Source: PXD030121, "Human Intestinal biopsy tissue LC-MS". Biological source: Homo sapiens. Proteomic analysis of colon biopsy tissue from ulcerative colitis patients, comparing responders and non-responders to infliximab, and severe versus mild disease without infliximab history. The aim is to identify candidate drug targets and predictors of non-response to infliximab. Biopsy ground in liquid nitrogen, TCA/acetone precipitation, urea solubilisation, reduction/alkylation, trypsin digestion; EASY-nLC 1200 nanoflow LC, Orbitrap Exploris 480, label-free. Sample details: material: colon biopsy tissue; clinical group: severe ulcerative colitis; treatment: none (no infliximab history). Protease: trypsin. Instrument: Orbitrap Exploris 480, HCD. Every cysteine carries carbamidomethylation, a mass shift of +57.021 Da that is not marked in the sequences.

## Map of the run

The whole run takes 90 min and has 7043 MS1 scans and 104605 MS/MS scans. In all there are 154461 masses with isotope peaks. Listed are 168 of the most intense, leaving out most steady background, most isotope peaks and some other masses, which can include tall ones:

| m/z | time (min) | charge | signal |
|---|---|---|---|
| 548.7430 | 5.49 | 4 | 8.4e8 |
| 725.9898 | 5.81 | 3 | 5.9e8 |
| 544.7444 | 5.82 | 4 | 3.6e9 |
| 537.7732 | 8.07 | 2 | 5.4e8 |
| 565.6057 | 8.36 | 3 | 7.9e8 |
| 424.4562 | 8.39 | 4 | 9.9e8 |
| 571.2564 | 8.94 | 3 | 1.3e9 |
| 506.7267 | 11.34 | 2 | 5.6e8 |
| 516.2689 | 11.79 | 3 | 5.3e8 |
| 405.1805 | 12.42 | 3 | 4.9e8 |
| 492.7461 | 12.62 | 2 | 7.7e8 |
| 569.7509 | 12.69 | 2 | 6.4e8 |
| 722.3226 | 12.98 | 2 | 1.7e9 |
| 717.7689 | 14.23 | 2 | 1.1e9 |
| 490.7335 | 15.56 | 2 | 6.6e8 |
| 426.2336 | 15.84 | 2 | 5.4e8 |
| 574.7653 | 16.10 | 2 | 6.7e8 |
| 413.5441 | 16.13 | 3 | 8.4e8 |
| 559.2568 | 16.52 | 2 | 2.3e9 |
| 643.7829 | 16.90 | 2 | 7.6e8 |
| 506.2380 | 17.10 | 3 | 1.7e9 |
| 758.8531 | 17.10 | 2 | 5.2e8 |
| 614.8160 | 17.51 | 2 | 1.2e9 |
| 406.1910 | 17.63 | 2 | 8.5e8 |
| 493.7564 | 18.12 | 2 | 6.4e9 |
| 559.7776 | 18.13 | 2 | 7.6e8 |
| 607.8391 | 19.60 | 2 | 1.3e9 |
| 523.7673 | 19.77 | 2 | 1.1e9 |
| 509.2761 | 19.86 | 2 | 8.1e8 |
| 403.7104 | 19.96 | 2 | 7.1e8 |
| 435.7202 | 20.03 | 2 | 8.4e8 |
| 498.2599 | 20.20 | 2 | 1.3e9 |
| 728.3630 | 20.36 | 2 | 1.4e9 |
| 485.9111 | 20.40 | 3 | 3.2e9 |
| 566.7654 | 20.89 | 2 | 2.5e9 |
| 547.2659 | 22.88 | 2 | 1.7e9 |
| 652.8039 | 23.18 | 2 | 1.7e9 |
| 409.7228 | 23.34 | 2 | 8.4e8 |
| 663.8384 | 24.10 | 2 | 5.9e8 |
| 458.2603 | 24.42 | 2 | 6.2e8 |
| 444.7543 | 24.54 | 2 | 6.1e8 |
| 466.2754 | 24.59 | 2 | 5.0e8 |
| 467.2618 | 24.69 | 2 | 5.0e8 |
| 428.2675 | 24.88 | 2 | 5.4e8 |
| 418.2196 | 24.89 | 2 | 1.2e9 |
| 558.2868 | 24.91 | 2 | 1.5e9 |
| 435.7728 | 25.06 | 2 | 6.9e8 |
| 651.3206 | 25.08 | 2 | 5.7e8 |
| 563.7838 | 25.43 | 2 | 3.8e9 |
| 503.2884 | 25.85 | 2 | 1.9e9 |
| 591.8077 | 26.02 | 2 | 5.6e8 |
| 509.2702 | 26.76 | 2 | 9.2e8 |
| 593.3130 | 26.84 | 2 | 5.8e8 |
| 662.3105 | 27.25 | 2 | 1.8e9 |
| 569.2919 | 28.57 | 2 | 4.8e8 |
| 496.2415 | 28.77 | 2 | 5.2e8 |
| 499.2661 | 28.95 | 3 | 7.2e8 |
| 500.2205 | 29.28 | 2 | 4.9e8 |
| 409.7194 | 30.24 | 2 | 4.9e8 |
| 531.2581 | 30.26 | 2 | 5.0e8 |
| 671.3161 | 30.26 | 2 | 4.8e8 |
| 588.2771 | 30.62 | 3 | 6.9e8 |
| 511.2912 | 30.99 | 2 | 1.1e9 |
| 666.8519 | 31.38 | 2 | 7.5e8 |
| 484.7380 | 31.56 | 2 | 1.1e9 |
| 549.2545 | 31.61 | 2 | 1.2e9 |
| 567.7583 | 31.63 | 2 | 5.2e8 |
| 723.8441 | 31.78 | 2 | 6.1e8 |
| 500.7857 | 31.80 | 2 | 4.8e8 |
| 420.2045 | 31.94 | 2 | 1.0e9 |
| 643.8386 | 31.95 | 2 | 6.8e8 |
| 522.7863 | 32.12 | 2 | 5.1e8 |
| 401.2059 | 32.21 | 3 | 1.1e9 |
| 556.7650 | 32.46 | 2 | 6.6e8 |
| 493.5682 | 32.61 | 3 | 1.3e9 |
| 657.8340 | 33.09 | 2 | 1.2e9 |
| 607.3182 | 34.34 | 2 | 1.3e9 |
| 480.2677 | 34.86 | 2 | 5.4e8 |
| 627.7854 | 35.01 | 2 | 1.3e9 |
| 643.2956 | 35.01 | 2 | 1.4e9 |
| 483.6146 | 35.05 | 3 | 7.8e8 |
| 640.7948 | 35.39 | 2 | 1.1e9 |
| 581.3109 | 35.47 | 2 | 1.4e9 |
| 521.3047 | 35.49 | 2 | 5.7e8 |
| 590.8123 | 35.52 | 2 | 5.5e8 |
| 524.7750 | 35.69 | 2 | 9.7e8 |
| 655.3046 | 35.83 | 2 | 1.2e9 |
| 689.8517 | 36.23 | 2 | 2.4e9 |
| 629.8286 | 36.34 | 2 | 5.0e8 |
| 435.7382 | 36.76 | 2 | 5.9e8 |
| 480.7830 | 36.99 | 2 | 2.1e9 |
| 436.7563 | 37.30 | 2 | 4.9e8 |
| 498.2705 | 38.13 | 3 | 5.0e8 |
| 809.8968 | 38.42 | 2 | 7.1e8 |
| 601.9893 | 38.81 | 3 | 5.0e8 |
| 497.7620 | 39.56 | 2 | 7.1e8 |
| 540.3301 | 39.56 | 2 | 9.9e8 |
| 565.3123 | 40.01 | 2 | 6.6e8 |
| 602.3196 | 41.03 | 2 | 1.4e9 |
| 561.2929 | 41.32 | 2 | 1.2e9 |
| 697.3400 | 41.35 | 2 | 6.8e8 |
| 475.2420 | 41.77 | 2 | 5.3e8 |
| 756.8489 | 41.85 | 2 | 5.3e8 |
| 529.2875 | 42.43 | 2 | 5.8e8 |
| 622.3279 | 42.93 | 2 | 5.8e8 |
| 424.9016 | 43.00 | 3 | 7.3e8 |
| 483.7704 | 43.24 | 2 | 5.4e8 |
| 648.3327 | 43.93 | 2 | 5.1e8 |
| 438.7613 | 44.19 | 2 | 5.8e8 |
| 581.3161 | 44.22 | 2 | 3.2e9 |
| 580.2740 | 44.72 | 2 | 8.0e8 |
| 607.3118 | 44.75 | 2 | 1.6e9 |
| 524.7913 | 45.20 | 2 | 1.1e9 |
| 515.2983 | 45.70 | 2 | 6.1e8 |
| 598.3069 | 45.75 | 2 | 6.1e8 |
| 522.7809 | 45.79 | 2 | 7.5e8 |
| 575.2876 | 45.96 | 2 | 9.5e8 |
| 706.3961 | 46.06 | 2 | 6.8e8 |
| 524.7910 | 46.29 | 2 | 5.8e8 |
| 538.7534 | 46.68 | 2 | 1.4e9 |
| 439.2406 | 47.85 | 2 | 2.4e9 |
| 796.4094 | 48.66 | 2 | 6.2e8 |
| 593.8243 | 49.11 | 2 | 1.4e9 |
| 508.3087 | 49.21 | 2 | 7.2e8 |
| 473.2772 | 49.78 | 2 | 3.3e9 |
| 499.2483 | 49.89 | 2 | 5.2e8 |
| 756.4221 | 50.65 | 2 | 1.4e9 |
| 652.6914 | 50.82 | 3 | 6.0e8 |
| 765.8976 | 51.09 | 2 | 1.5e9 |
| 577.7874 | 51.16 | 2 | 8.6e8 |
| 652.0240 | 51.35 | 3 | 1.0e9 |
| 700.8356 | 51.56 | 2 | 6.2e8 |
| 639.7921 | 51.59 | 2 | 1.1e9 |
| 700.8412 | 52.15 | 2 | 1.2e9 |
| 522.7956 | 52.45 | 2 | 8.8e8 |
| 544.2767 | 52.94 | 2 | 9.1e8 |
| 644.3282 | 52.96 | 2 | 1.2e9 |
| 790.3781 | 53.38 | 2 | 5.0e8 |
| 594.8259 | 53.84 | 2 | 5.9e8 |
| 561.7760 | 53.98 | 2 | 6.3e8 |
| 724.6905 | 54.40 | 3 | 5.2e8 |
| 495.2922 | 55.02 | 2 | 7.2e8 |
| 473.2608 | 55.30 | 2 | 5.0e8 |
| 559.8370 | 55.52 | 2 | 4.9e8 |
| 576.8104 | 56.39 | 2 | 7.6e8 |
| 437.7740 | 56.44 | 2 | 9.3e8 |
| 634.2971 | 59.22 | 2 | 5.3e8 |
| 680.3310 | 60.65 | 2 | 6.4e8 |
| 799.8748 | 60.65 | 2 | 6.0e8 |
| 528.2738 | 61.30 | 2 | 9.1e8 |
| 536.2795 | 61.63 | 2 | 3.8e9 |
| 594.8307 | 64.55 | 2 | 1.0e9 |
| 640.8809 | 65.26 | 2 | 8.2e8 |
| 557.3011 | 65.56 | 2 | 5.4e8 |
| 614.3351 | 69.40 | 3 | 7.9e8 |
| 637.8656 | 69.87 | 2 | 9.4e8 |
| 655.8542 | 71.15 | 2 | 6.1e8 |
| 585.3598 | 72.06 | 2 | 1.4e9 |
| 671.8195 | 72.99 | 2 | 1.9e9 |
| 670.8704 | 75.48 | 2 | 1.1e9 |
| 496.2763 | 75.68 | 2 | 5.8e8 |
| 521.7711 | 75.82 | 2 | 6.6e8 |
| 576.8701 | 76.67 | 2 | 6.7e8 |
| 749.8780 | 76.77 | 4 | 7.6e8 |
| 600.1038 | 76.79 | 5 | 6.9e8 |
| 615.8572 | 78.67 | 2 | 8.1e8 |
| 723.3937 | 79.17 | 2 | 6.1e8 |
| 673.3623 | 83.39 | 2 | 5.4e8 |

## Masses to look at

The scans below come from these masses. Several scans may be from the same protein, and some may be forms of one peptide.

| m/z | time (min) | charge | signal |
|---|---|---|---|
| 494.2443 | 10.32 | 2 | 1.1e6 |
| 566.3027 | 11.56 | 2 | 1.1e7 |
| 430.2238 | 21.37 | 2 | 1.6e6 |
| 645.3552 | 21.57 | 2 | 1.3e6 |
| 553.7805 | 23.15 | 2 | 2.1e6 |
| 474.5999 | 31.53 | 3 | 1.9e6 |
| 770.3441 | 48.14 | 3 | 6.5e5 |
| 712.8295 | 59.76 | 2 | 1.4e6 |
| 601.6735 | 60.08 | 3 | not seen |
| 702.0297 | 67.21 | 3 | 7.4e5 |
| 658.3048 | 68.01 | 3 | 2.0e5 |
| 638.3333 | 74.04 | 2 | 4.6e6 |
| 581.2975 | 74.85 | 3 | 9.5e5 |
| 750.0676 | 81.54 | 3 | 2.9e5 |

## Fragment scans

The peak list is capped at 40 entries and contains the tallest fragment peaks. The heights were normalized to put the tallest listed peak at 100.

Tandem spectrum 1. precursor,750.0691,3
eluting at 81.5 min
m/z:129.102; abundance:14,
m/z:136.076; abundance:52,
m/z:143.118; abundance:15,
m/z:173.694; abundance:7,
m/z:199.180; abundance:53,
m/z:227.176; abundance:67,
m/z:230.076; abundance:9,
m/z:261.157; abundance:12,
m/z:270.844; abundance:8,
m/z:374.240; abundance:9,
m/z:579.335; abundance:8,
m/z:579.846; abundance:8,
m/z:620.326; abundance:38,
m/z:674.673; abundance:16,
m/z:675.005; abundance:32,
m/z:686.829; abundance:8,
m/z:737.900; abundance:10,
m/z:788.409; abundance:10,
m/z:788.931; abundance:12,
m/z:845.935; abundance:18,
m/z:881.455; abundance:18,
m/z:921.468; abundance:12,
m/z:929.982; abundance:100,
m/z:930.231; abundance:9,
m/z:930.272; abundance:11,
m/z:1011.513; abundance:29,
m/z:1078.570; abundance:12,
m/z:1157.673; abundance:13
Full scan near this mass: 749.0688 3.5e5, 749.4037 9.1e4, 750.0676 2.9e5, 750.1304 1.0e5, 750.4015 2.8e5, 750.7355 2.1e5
Annotated peaks: y2 +NK 261.157, y3 +L 374.240, y13++ 737.900, y15++ +DT 845.935, y16++ +A 881.455, y17++ +P 929.982, y17+++ 620.326, y18++ +Y 1011.513, y18+++ 674.673, b2 +LL 227.176, y1-H2O 129.102, y17-NH3++ 921.468, a2 199.180, imm. Y 136.076, y18+++ M+1 675.005
Peptide: LLYPADTPVGNDQLLEILNK with a sodium ion in place of a proton (+21.982 Da) (unlocalised) - 40%
Protein: Periostin (POSTN, Q15063), if the peptide is right

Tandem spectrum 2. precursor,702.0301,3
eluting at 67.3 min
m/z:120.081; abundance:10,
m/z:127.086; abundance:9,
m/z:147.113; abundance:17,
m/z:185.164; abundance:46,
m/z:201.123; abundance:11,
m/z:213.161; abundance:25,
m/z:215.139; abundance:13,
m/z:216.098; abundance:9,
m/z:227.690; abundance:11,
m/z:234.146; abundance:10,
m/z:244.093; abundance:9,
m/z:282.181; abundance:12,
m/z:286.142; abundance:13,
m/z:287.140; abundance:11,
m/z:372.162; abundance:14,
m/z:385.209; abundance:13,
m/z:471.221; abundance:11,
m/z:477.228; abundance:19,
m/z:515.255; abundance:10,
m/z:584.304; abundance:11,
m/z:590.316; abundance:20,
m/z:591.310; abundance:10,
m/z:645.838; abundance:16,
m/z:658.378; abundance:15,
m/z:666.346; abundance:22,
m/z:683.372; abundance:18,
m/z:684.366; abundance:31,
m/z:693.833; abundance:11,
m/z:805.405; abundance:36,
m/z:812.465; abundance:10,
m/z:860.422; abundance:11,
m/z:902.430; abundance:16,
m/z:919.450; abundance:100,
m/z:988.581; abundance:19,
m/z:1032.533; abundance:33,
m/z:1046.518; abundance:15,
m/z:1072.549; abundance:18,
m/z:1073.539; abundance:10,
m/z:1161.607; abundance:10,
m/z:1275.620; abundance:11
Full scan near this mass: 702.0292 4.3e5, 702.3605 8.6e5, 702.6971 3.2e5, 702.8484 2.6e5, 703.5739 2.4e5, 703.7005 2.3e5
Annotated peaks: y1 +K 147.113, y2 +S 234.146, y4 +NE 477.228, y5 +L 590.316, y7 +SQ 805.405, y8 +N 919.450, y9 +L 1032.533, y11 +NE 1275.620, b2 +VL 213.161, b10 1072.549, y8-NH3 902.430, b3-H2O 282.181, a2 185.164, LS internal 201.123, SQ internal 216.098, NE internal 244.093, NELN internal 471.221
Peptide: VLSLETSVNELNSQLNESK - 99%
Protein: Early endosome antigen 1 (EEA1, Q15075)

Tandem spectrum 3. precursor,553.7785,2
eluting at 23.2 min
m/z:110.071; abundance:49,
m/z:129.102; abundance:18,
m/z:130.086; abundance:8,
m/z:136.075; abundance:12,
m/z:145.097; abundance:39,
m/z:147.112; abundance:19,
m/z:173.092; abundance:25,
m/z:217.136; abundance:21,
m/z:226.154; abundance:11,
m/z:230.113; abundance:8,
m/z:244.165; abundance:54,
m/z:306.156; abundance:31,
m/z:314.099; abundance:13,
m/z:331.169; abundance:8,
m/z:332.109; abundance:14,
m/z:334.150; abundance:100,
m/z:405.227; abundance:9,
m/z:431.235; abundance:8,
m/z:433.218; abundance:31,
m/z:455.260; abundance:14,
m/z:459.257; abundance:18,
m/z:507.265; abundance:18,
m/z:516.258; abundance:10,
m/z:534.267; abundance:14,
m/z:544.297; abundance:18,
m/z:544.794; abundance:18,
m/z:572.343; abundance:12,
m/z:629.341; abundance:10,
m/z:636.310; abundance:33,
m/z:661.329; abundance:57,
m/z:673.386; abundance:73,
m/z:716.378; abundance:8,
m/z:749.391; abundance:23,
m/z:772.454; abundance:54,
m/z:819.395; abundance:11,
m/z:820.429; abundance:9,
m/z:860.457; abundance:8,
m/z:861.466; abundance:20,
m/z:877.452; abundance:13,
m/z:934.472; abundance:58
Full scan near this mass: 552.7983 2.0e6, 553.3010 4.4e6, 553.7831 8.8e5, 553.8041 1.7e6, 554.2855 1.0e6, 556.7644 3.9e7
Annotated peaks: y4 507.265, y5 +E 636.310, y6 +I 749.391, y7 +A 820.429, y8 +G 877.452, y9 +G 934.472, b2 +TA 173.092, b3 +G 230.113, a2 145.097
Peptide: TAGGAIEFGQR - 99%
Protein: WW domain-binding protein 2 (WBP2, Q969T9)

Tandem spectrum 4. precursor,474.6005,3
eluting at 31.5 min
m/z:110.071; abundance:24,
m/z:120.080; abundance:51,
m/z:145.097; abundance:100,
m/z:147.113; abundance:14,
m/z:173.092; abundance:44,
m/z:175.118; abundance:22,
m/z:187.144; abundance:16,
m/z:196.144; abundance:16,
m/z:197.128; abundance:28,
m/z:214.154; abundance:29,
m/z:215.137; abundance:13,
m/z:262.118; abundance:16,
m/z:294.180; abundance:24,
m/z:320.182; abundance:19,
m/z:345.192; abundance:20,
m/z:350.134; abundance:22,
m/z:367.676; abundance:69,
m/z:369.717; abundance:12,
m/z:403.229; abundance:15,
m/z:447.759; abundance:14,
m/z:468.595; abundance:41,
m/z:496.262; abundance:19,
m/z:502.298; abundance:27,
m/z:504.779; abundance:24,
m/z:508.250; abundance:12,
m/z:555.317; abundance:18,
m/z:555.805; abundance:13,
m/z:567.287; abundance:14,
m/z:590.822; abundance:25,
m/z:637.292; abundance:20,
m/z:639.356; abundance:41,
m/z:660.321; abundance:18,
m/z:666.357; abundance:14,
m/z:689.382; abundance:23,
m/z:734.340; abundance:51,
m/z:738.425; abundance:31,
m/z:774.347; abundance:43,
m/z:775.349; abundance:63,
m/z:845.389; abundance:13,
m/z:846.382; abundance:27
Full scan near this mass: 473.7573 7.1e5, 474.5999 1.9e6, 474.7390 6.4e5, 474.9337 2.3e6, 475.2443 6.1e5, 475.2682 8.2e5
Annotated peaks: y1 +R 175.118, y3 +ID 403.229, y4 +V 502.298, y5 +H 639.356, y5++ 320.182, y6 +V 738.425, y6++ 369.717, y8++ +GV 447.759, y9++ +N 504.779, y11++ +AT 590.822, b6-H2O 567.287, b7-H2O 666.357, a2 214.154, parent-H2O+++ 468.595, imm. H 110.071
Peptide: QIATNGVVHVIDR - 99%
Protein: Periostin (POSTN, Q15063)

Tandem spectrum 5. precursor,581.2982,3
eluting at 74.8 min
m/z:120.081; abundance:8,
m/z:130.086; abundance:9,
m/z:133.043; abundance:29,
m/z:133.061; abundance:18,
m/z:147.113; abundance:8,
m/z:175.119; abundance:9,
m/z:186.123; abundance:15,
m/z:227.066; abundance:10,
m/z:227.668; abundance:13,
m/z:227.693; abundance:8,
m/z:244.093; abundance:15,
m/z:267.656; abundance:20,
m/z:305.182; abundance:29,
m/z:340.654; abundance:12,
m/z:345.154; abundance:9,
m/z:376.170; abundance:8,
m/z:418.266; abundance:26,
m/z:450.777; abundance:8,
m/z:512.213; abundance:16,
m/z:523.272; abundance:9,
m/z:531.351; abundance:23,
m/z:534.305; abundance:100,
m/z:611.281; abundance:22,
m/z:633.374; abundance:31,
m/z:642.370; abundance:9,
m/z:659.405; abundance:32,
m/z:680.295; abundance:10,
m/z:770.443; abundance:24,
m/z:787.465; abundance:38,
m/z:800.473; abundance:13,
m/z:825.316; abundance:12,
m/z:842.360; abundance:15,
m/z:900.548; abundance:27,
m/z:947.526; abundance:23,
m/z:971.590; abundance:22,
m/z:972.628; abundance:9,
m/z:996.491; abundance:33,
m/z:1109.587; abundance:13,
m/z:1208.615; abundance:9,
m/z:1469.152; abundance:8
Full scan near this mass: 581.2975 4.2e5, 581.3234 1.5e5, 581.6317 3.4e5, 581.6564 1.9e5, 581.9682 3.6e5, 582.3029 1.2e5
Annotated peaks: y1 +K 147.113, y3 +GT 305.182, y4 +L 418.266, y5 +I 531.351, y6 +Q 659.405, y7 +Q 787.465, y8 +L 900.548, y8++ 450.777, y9 +A 971.590, b2 +DQ 244.093, b5 +GPN 512.213, b6 +V 611.281, b8 +CA 842.360, y1-NH3 130.086, y6-NH3 642.370, y7-NH3 770.443, b2-NH3 227.066, b8-NH3 825.316, imm. C(cam) 133.043
Peptide: DQGPNVCALQQILGTK - 99%
Protein: Periostin (POSTN, Q15063)

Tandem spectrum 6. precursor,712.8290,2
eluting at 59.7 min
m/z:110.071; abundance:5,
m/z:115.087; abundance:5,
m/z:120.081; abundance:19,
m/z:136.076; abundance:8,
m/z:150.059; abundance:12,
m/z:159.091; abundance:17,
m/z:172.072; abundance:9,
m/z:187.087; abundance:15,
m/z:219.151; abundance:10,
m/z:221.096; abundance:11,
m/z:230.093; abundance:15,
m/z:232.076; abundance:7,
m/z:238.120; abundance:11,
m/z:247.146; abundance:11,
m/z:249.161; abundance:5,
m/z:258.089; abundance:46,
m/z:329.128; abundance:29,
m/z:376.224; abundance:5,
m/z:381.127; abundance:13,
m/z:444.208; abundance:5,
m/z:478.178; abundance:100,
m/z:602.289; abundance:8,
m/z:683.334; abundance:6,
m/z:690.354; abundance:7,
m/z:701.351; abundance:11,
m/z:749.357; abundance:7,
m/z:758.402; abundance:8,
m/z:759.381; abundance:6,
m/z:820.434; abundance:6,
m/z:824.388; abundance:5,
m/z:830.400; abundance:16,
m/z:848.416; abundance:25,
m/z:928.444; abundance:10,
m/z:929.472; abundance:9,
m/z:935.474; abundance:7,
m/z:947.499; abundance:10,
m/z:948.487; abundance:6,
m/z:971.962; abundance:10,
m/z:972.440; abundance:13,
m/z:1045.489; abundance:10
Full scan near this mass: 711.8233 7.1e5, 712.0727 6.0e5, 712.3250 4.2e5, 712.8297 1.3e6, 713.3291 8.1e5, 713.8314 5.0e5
Annotated peaks: y1 +M 150.059, y2 +A 221.096, y3 +C 381.127, y4 +P 478.178, b2 +VF 247.146, b7 690.354, b9 +SA 848.416, b10 +V 947.499, b8-H2O 759.381, b9-H2O 830.400, b10-H2O 929.472, a2 219.151, CA internal 232.076, PC internal 258.089, PCA internal 329.128, imm. F 120.081
Peptide: VFVGATDSAVPCAM - 99%
Protein: Glutaminyl-peptide cyclotransferase (QPCT, Q16769)

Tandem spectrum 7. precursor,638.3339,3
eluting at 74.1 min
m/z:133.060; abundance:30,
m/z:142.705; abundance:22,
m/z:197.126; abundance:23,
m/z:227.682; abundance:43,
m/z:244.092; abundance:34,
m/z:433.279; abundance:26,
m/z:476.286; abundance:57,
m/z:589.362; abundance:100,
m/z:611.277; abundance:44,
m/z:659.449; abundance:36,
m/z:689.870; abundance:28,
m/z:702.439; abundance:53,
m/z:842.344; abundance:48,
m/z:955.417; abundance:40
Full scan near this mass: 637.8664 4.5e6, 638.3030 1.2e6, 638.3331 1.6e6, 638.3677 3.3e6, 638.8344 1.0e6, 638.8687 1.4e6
Annotated peaks: y4 476.286, y5 +L 589.362, y6 +I 702.439, b2 +DQ 244.092, b6 611.277, b8 +CA 842.344, b9 +L 955.417
Peptide: DQGPNVCALQQILGTK[Carbamyl]K - 40%
Protein: Periostin (POSTN, Q15063), if the peptide is right

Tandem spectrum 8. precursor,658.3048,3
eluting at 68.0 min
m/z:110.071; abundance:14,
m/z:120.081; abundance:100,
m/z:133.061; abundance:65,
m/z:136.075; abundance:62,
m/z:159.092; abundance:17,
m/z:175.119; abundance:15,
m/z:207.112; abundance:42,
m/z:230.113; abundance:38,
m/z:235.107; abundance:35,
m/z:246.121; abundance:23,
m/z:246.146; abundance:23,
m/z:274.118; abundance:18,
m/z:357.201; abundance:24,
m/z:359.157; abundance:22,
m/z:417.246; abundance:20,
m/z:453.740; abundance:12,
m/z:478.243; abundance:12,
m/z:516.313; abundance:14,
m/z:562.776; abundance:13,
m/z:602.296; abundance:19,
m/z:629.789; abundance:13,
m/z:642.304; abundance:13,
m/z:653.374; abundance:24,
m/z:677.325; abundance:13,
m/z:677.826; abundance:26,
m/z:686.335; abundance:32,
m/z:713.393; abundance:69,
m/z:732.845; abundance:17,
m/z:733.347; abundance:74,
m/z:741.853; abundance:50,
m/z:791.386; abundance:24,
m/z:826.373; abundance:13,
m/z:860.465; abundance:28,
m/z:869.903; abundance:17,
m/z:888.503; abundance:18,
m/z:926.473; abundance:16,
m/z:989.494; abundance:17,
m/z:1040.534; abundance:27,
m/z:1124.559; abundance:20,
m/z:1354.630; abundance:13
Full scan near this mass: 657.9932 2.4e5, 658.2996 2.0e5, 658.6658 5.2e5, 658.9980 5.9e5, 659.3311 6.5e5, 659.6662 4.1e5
Annotated peaks: y1 +R 175.119, y3 +IE 417.246, y4 +V 516.313, y5 +H 653.374, y8 +NCI 1040.534, y9++ +Y 602.296, y11++ +FD 733.347, y13++ +SW 869.903, b2 +YA 235.107, a2 207.112, SW internal 274.118, imm. H 110.071, imm. F 120.081, imm. Y 136.075, imm. W 159.092
Peptide: YASWFDYNCIHVIER - 99%
Protein: SWI/SNF complex subunit SMARCC1 (SMARCC1, Q92922)

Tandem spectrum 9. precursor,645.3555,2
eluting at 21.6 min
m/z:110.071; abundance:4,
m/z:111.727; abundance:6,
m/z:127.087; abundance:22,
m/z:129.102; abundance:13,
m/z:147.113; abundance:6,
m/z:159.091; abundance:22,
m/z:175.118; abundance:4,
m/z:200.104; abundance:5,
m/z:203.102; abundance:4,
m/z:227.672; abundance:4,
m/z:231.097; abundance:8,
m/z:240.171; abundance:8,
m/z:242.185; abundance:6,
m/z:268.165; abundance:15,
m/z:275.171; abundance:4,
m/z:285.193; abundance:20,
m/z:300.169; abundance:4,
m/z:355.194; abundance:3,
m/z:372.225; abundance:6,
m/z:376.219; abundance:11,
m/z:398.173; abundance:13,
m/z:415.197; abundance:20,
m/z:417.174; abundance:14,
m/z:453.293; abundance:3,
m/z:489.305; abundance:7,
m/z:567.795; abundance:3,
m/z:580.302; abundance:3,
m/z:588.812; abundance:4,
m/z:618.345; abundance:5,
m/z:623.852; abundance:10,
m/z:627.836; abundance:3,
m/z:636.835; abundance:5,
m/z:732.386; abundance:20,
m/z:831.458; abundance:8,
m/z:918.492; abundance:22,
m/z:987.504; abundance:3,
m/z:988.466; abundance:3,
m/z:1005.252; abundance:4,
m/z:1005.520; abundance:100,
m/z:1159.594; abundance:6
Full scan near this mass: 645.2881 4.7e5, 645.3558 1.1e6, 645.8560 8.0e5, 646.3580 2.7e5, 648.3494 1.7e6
Annotated peaks: y1 +K 147.113, y2 +Q 275.171, y3 +T 376.219, y4 +L 489.305, y5 +E 618.345, y6 +N 732.386, y7 +V 831.458, y8 +S 918.492, y9 +S 1005.520, y10++ +K[Carbamyl] 588.812, b2 +LK[Carbamyl] 285.193, b3 +S 372.225, y1-H2O 129.102, y9-H2O 987.504, y10-NH3 1159.594, y10-NH3++ 580.302, b2-NH3 268.165, b3-NH3 355.194, parent-NH3++ 636.835
Peptide: LK[Carbamyl]SSVNELTQK - 90%
Protein: Early endosome antigen 1 (EEA1, Q15075)

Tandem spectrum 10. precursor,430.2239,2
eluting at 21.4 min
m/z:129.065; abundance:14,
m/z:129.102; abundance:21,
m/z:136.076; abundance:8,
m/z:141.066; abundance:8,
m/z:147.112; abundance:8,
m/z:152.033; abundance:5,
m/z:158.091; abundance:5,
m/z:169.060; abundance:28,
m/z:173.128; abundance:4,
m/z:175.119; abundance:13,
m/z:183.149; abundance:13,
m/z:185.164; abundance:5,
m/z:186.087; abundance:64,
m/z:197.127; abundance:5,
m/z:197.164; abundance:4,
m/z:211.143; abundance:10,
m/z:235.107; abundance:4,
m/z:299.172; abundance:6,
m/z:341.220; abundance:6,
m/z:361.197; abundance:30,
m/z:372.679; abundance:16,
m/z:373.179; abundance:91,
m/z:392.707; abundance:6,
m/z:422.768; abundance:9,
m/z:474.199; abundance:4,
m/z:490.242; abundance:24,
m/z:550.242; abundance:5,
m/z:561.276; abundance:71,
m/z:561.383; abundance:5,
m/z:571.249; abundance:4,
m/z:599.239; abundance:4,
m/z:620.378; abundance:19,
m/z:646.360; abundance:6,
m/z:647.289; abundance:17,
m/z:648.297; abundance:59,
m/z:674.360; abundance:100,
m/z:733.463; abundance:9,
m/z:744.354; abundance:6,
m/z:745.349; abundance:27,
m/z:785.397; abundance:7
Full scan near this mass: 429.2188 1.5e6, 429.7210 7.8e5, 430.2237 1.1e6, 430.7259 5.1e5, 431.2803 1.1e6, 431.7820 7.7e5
Annotated peaks: y1 +R 175.119, y2 +W 361.197, y3 +E 490.242, y4 +A 561.276, y5 +L 674.360, b2 +GQ 186.087, b3 +L 299.172, y6-NH3 785.397, y6-H2O++ 392.707, b2-NH3 169.060, a2 158.091
Peptide: GQLAEWR - 95%
Protein: Immunity-related GTPase family Q protein (IRGQ, Q8WZA9)

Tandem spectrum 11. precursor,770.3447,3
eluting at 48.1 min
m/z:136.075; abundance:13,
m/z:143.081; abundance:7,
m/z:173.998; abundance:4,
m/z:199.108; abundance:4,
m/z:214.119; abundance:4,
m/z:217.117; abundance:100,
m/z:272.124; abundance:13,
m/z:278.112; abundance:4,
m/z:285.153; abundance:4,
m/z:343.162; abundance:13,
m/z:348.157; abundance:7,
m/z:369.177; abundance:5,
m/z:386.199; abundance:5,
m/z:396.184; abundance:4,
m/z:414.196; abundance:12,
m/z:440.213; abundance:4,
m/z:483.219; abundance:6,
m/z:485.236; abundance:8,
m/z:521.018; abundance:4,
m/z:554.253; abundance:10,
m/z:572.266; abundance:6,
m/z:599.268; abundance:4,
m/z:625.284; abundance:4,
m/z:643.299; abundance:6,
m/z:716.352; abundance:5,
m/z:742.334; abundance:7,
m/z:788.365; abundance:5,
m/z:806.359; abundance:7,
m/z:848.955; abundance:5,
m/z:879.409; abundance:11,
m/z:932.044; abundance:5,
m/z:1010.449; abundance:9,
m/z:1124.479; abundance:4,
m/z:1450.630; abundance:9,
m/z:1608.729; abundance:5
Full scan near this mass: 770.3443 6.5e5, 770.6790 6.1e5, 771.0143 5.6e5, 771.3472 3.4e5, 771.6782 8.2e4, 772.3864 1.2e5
Annotated peaks: y2 +PT 217.117, y3 +M 348.157, b2 +AA 143.081, b3 +E 272.124, b4 +A 343.162, b5 +A 414.196, b6 +A 485.236, b7 +S 572.266, b8 +A 643.299, b9 +Y 806.359, y2-H2O 199.108, y19-H2O++ 1010.449, b5-H2O 396.184, b7-H2O 554.253, b8-H2O 625.284, b9-H2O 788.365, NV internal 214.119, YN internal 278.112, PHNVYM internal 742.334, imm. Y 136.075
Peptide: AAEAAASAYYNPGNPHNVYMPT - 90%
Protein: WW domain-binding protein 2 (WBP2, Q969T9)

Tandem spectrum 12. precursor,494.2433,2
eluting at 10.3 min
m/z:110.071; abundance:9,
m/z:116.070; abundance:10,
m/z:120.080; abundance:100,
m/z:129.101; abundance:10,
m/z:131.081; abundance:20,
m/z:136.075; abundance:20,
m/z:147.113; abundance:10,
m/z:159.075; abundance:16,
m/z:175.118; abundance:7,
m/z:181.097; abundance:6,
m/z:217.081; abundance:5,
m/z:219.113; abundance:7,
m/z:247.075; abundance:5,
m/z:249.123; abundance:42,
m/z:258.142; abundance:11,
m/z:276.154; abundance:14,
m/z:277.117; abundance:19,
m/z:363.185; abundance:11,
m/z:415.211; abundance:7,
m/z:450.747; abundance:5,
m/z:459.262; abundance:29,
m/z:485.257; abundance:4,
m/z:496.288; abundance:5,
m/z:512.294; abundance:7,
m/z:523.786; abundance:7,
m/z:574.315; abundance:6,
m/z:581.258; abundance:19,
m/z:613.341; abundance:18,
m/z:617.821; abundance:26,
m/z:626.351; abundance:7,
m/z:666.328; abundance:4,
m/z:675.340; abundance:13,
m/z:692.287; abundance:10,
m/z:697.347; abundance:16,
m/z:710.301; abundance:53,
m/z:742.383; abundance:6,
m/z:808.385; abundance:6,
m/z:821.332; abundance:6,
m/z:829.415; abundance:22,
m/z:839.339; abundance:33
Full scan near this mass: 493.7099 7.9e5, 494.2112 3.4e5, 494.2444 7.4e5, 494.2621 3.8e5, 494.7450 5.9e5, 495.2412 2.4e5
Annotated peaks: y1 +R 175.118, y4 +SLH 512.294, y5 +T 613.341, y6 +E 742.383, y7 +S 829.415, y7++ 415.211, b2 +SA 159.075, y6-NH3++ 363.185, a2 131.081, imm. H 110.071
Peptide: SASETSLHR - 99%
Protein: Early endosome antigen 1 (EEA1, Q15075)

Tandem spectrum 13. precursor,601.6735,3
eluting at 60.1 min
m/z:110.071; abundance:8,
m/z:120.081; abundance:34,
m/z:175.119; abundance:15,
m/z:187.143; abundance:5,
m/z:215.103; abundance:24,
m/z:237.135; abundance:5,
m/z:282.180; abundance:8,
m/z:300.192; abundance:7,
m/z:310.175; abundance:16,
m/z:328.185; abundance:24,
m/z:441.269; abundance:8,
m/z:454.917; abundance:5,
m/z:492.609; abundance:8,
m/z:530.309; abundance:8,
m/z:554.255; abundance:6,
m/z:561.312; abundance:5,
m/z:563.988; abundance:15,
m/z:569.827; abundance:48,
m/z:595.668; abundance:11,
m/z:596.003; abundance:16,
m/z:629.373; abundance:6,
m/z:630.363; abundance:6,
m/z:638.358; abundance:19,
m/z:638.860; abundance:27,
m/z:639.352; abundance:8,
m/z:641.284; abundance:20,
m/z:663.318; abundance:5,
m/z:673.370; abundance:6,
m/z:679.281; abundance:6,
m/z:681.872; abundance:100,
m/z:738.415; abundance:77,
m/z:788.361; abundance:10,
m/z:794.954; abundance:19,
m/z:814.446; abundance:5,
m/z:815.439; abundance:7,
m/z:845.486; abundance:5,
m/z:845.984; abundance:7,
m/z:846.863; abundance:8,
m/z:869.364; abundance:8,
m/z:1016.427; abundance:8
Annotated peaks: y1 +R 175.119, y5 629.373, y9++ 569.827, y10++ +H 638.358, y11++ +S 681.872, y12++ +L 738.415, y12+++ 492.609, y13++ +L 794.954, y13+++ 530.309, y14++ +T 845.486, y14+++ 563.988, b2 +[Acetyl]-AT 215.103, b3 +L 328.185, b4 +L 441.269, y9-NH3++ 561.312, y11-NH3++ 673.370, b3-H2O 310.175, a3 300.192, parent-H2O+++ 595.668, parent-NH3+++ 596.003, imm. H 110.071, imm. F 120.081, y10++ M+1 638.860, y14++ M+1 845.984
Peptide: [Acetyl]-ATLLSHPQQRPPFLR - 99%
Protein: Protein unc-13 homolog D (UNC13D, Q70J99)

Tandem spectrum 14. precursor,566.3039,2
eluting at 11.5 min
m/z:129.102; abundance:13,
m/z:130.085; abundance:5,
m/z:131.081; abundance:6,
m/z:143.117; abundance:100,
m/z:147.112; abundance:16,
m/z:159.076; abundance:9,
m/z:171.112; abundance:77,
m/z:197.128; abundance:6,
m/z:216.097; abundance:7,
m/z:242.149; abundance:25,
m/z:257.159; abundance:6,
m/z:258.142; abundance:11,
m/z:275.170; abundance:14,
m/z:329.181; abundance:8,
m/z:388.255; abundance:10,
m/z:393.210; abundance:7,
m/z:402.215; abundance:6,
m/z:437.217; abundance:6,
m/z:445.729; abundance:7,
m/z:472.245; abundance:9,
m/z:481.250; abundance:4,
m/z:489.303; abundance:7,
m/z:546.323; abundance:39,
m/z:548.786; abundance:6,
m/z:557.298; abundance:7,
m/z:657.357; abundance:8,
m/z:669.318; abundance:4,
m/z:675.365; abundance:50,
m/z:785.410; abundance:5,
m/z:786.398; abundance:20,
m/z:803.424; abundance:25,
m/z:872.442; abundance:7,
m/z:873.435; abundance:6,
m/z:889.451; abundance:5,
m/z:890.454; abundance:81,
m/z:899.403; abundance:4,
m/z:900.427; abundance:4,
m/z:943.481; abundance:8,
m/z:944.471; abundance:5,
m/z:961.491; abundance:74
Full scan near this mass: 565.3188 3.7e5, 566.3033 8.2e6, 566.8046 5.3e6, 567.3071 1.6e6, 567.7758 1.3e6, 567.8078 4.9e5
Annotated peaks: y1 +K 147.112, y2 +Q 275.170, y3 +I 388.255, y4 +T 489.303, y5 +G 546.323, y6 +E 675.365, y7 +Q 803.424, y7++ 402.215, y8 +S 890.454, y8++ 445.729, y9 +A 961.491, y9++ 481.250, b2 +GL 171.112, b3 +A 242.149, b4 +S 329.181, y1-H2O 129.102, y1-NH3 130.085, y2-H2O 257.159, y2-NH3 258.142, y6-H2O 657.357, y7-H2O 785.410, y7-NH3 786.398, y7-H2O++ 393.210, y8-H2O 872.442, y8-NH3 873.435, y8-NH3++ 437.217, y9-H2O 943.481, y9-NH3 944.471, y9-H2O++ 472.245, a2 143.117, parent-H2O++ 557.298, AS-CO internal 131.081, AS internal 159.076, SQ internal 216.097
Peptide: GLASQEGTIQK - 99%
Protein: Pro-interleukin-16 (IL16, Q14005)

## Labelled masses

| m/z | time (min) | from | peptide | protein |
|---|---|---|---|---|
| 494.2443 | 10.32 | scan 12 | SASETSLHR | EEA1 |
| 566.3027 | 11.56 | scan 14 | GLASQEGTIQK | IL16 |
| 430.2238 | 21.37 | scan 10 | GQLAEWR | IRGQ |
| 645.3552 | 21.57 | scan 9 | LK[Carbamyl]SSVNELTQK | EEA1 |
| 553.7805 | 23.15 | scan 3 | TAGGAIEFGQR | WBP2 |
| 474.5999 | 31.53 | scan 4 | QIATNGVVHVIDR | POSTN |
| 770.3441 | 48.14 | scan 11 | AAEAAASAYYNPGNPHNVYMPT | WBP2 |
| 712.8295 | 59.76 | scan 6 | VFVGATDSAVPCAM | QPCT |
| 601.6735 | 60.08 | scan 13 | [Acetyl]-ATLLSHPQQRPPFLR | UNC13D |
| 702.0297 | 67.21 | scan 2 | VLSLETSVNELNSQLNESK | EEA1 |
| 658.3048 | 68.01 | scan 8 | YASWFDYNCIHVIER | SMARCC1 |
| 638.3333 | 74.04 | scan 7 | DQGPNVCALQQILGTK[Carbamyl]K (only a guess) | POSTN, if the peptide is right |
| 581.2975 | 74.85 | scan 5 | DQGPNVCALQQILGTK | POSTN |
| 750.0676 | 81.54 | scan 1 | LLYPADTPVGNDQLLEILNK, carrying a sodium ion in place of a proton (+21.982 Da) at an undetermined site (only a guess) | POSTN, if the peptide is right |

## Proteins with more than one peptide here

- Scans 2, 9 and 12: 3 peptides of Early endosome antigen 1 (EEA1, Q15075). These scans cover residues 293-303, 354-362 and 616-634 of its 1411 residues.
- Scans 3 and 11: 2 peptides of WW domain-binding protein 2 (WBP2, Q969T9). These scans cover residues 115-125 and 223-244 of its 261 residues.
- Scans 4 and 5: 2 peptides of Periostin (POSTN, Q15063). These scans cover residues 38-53 and 216-228 of its 836 residues. Scans 1 and 7 may belong here too.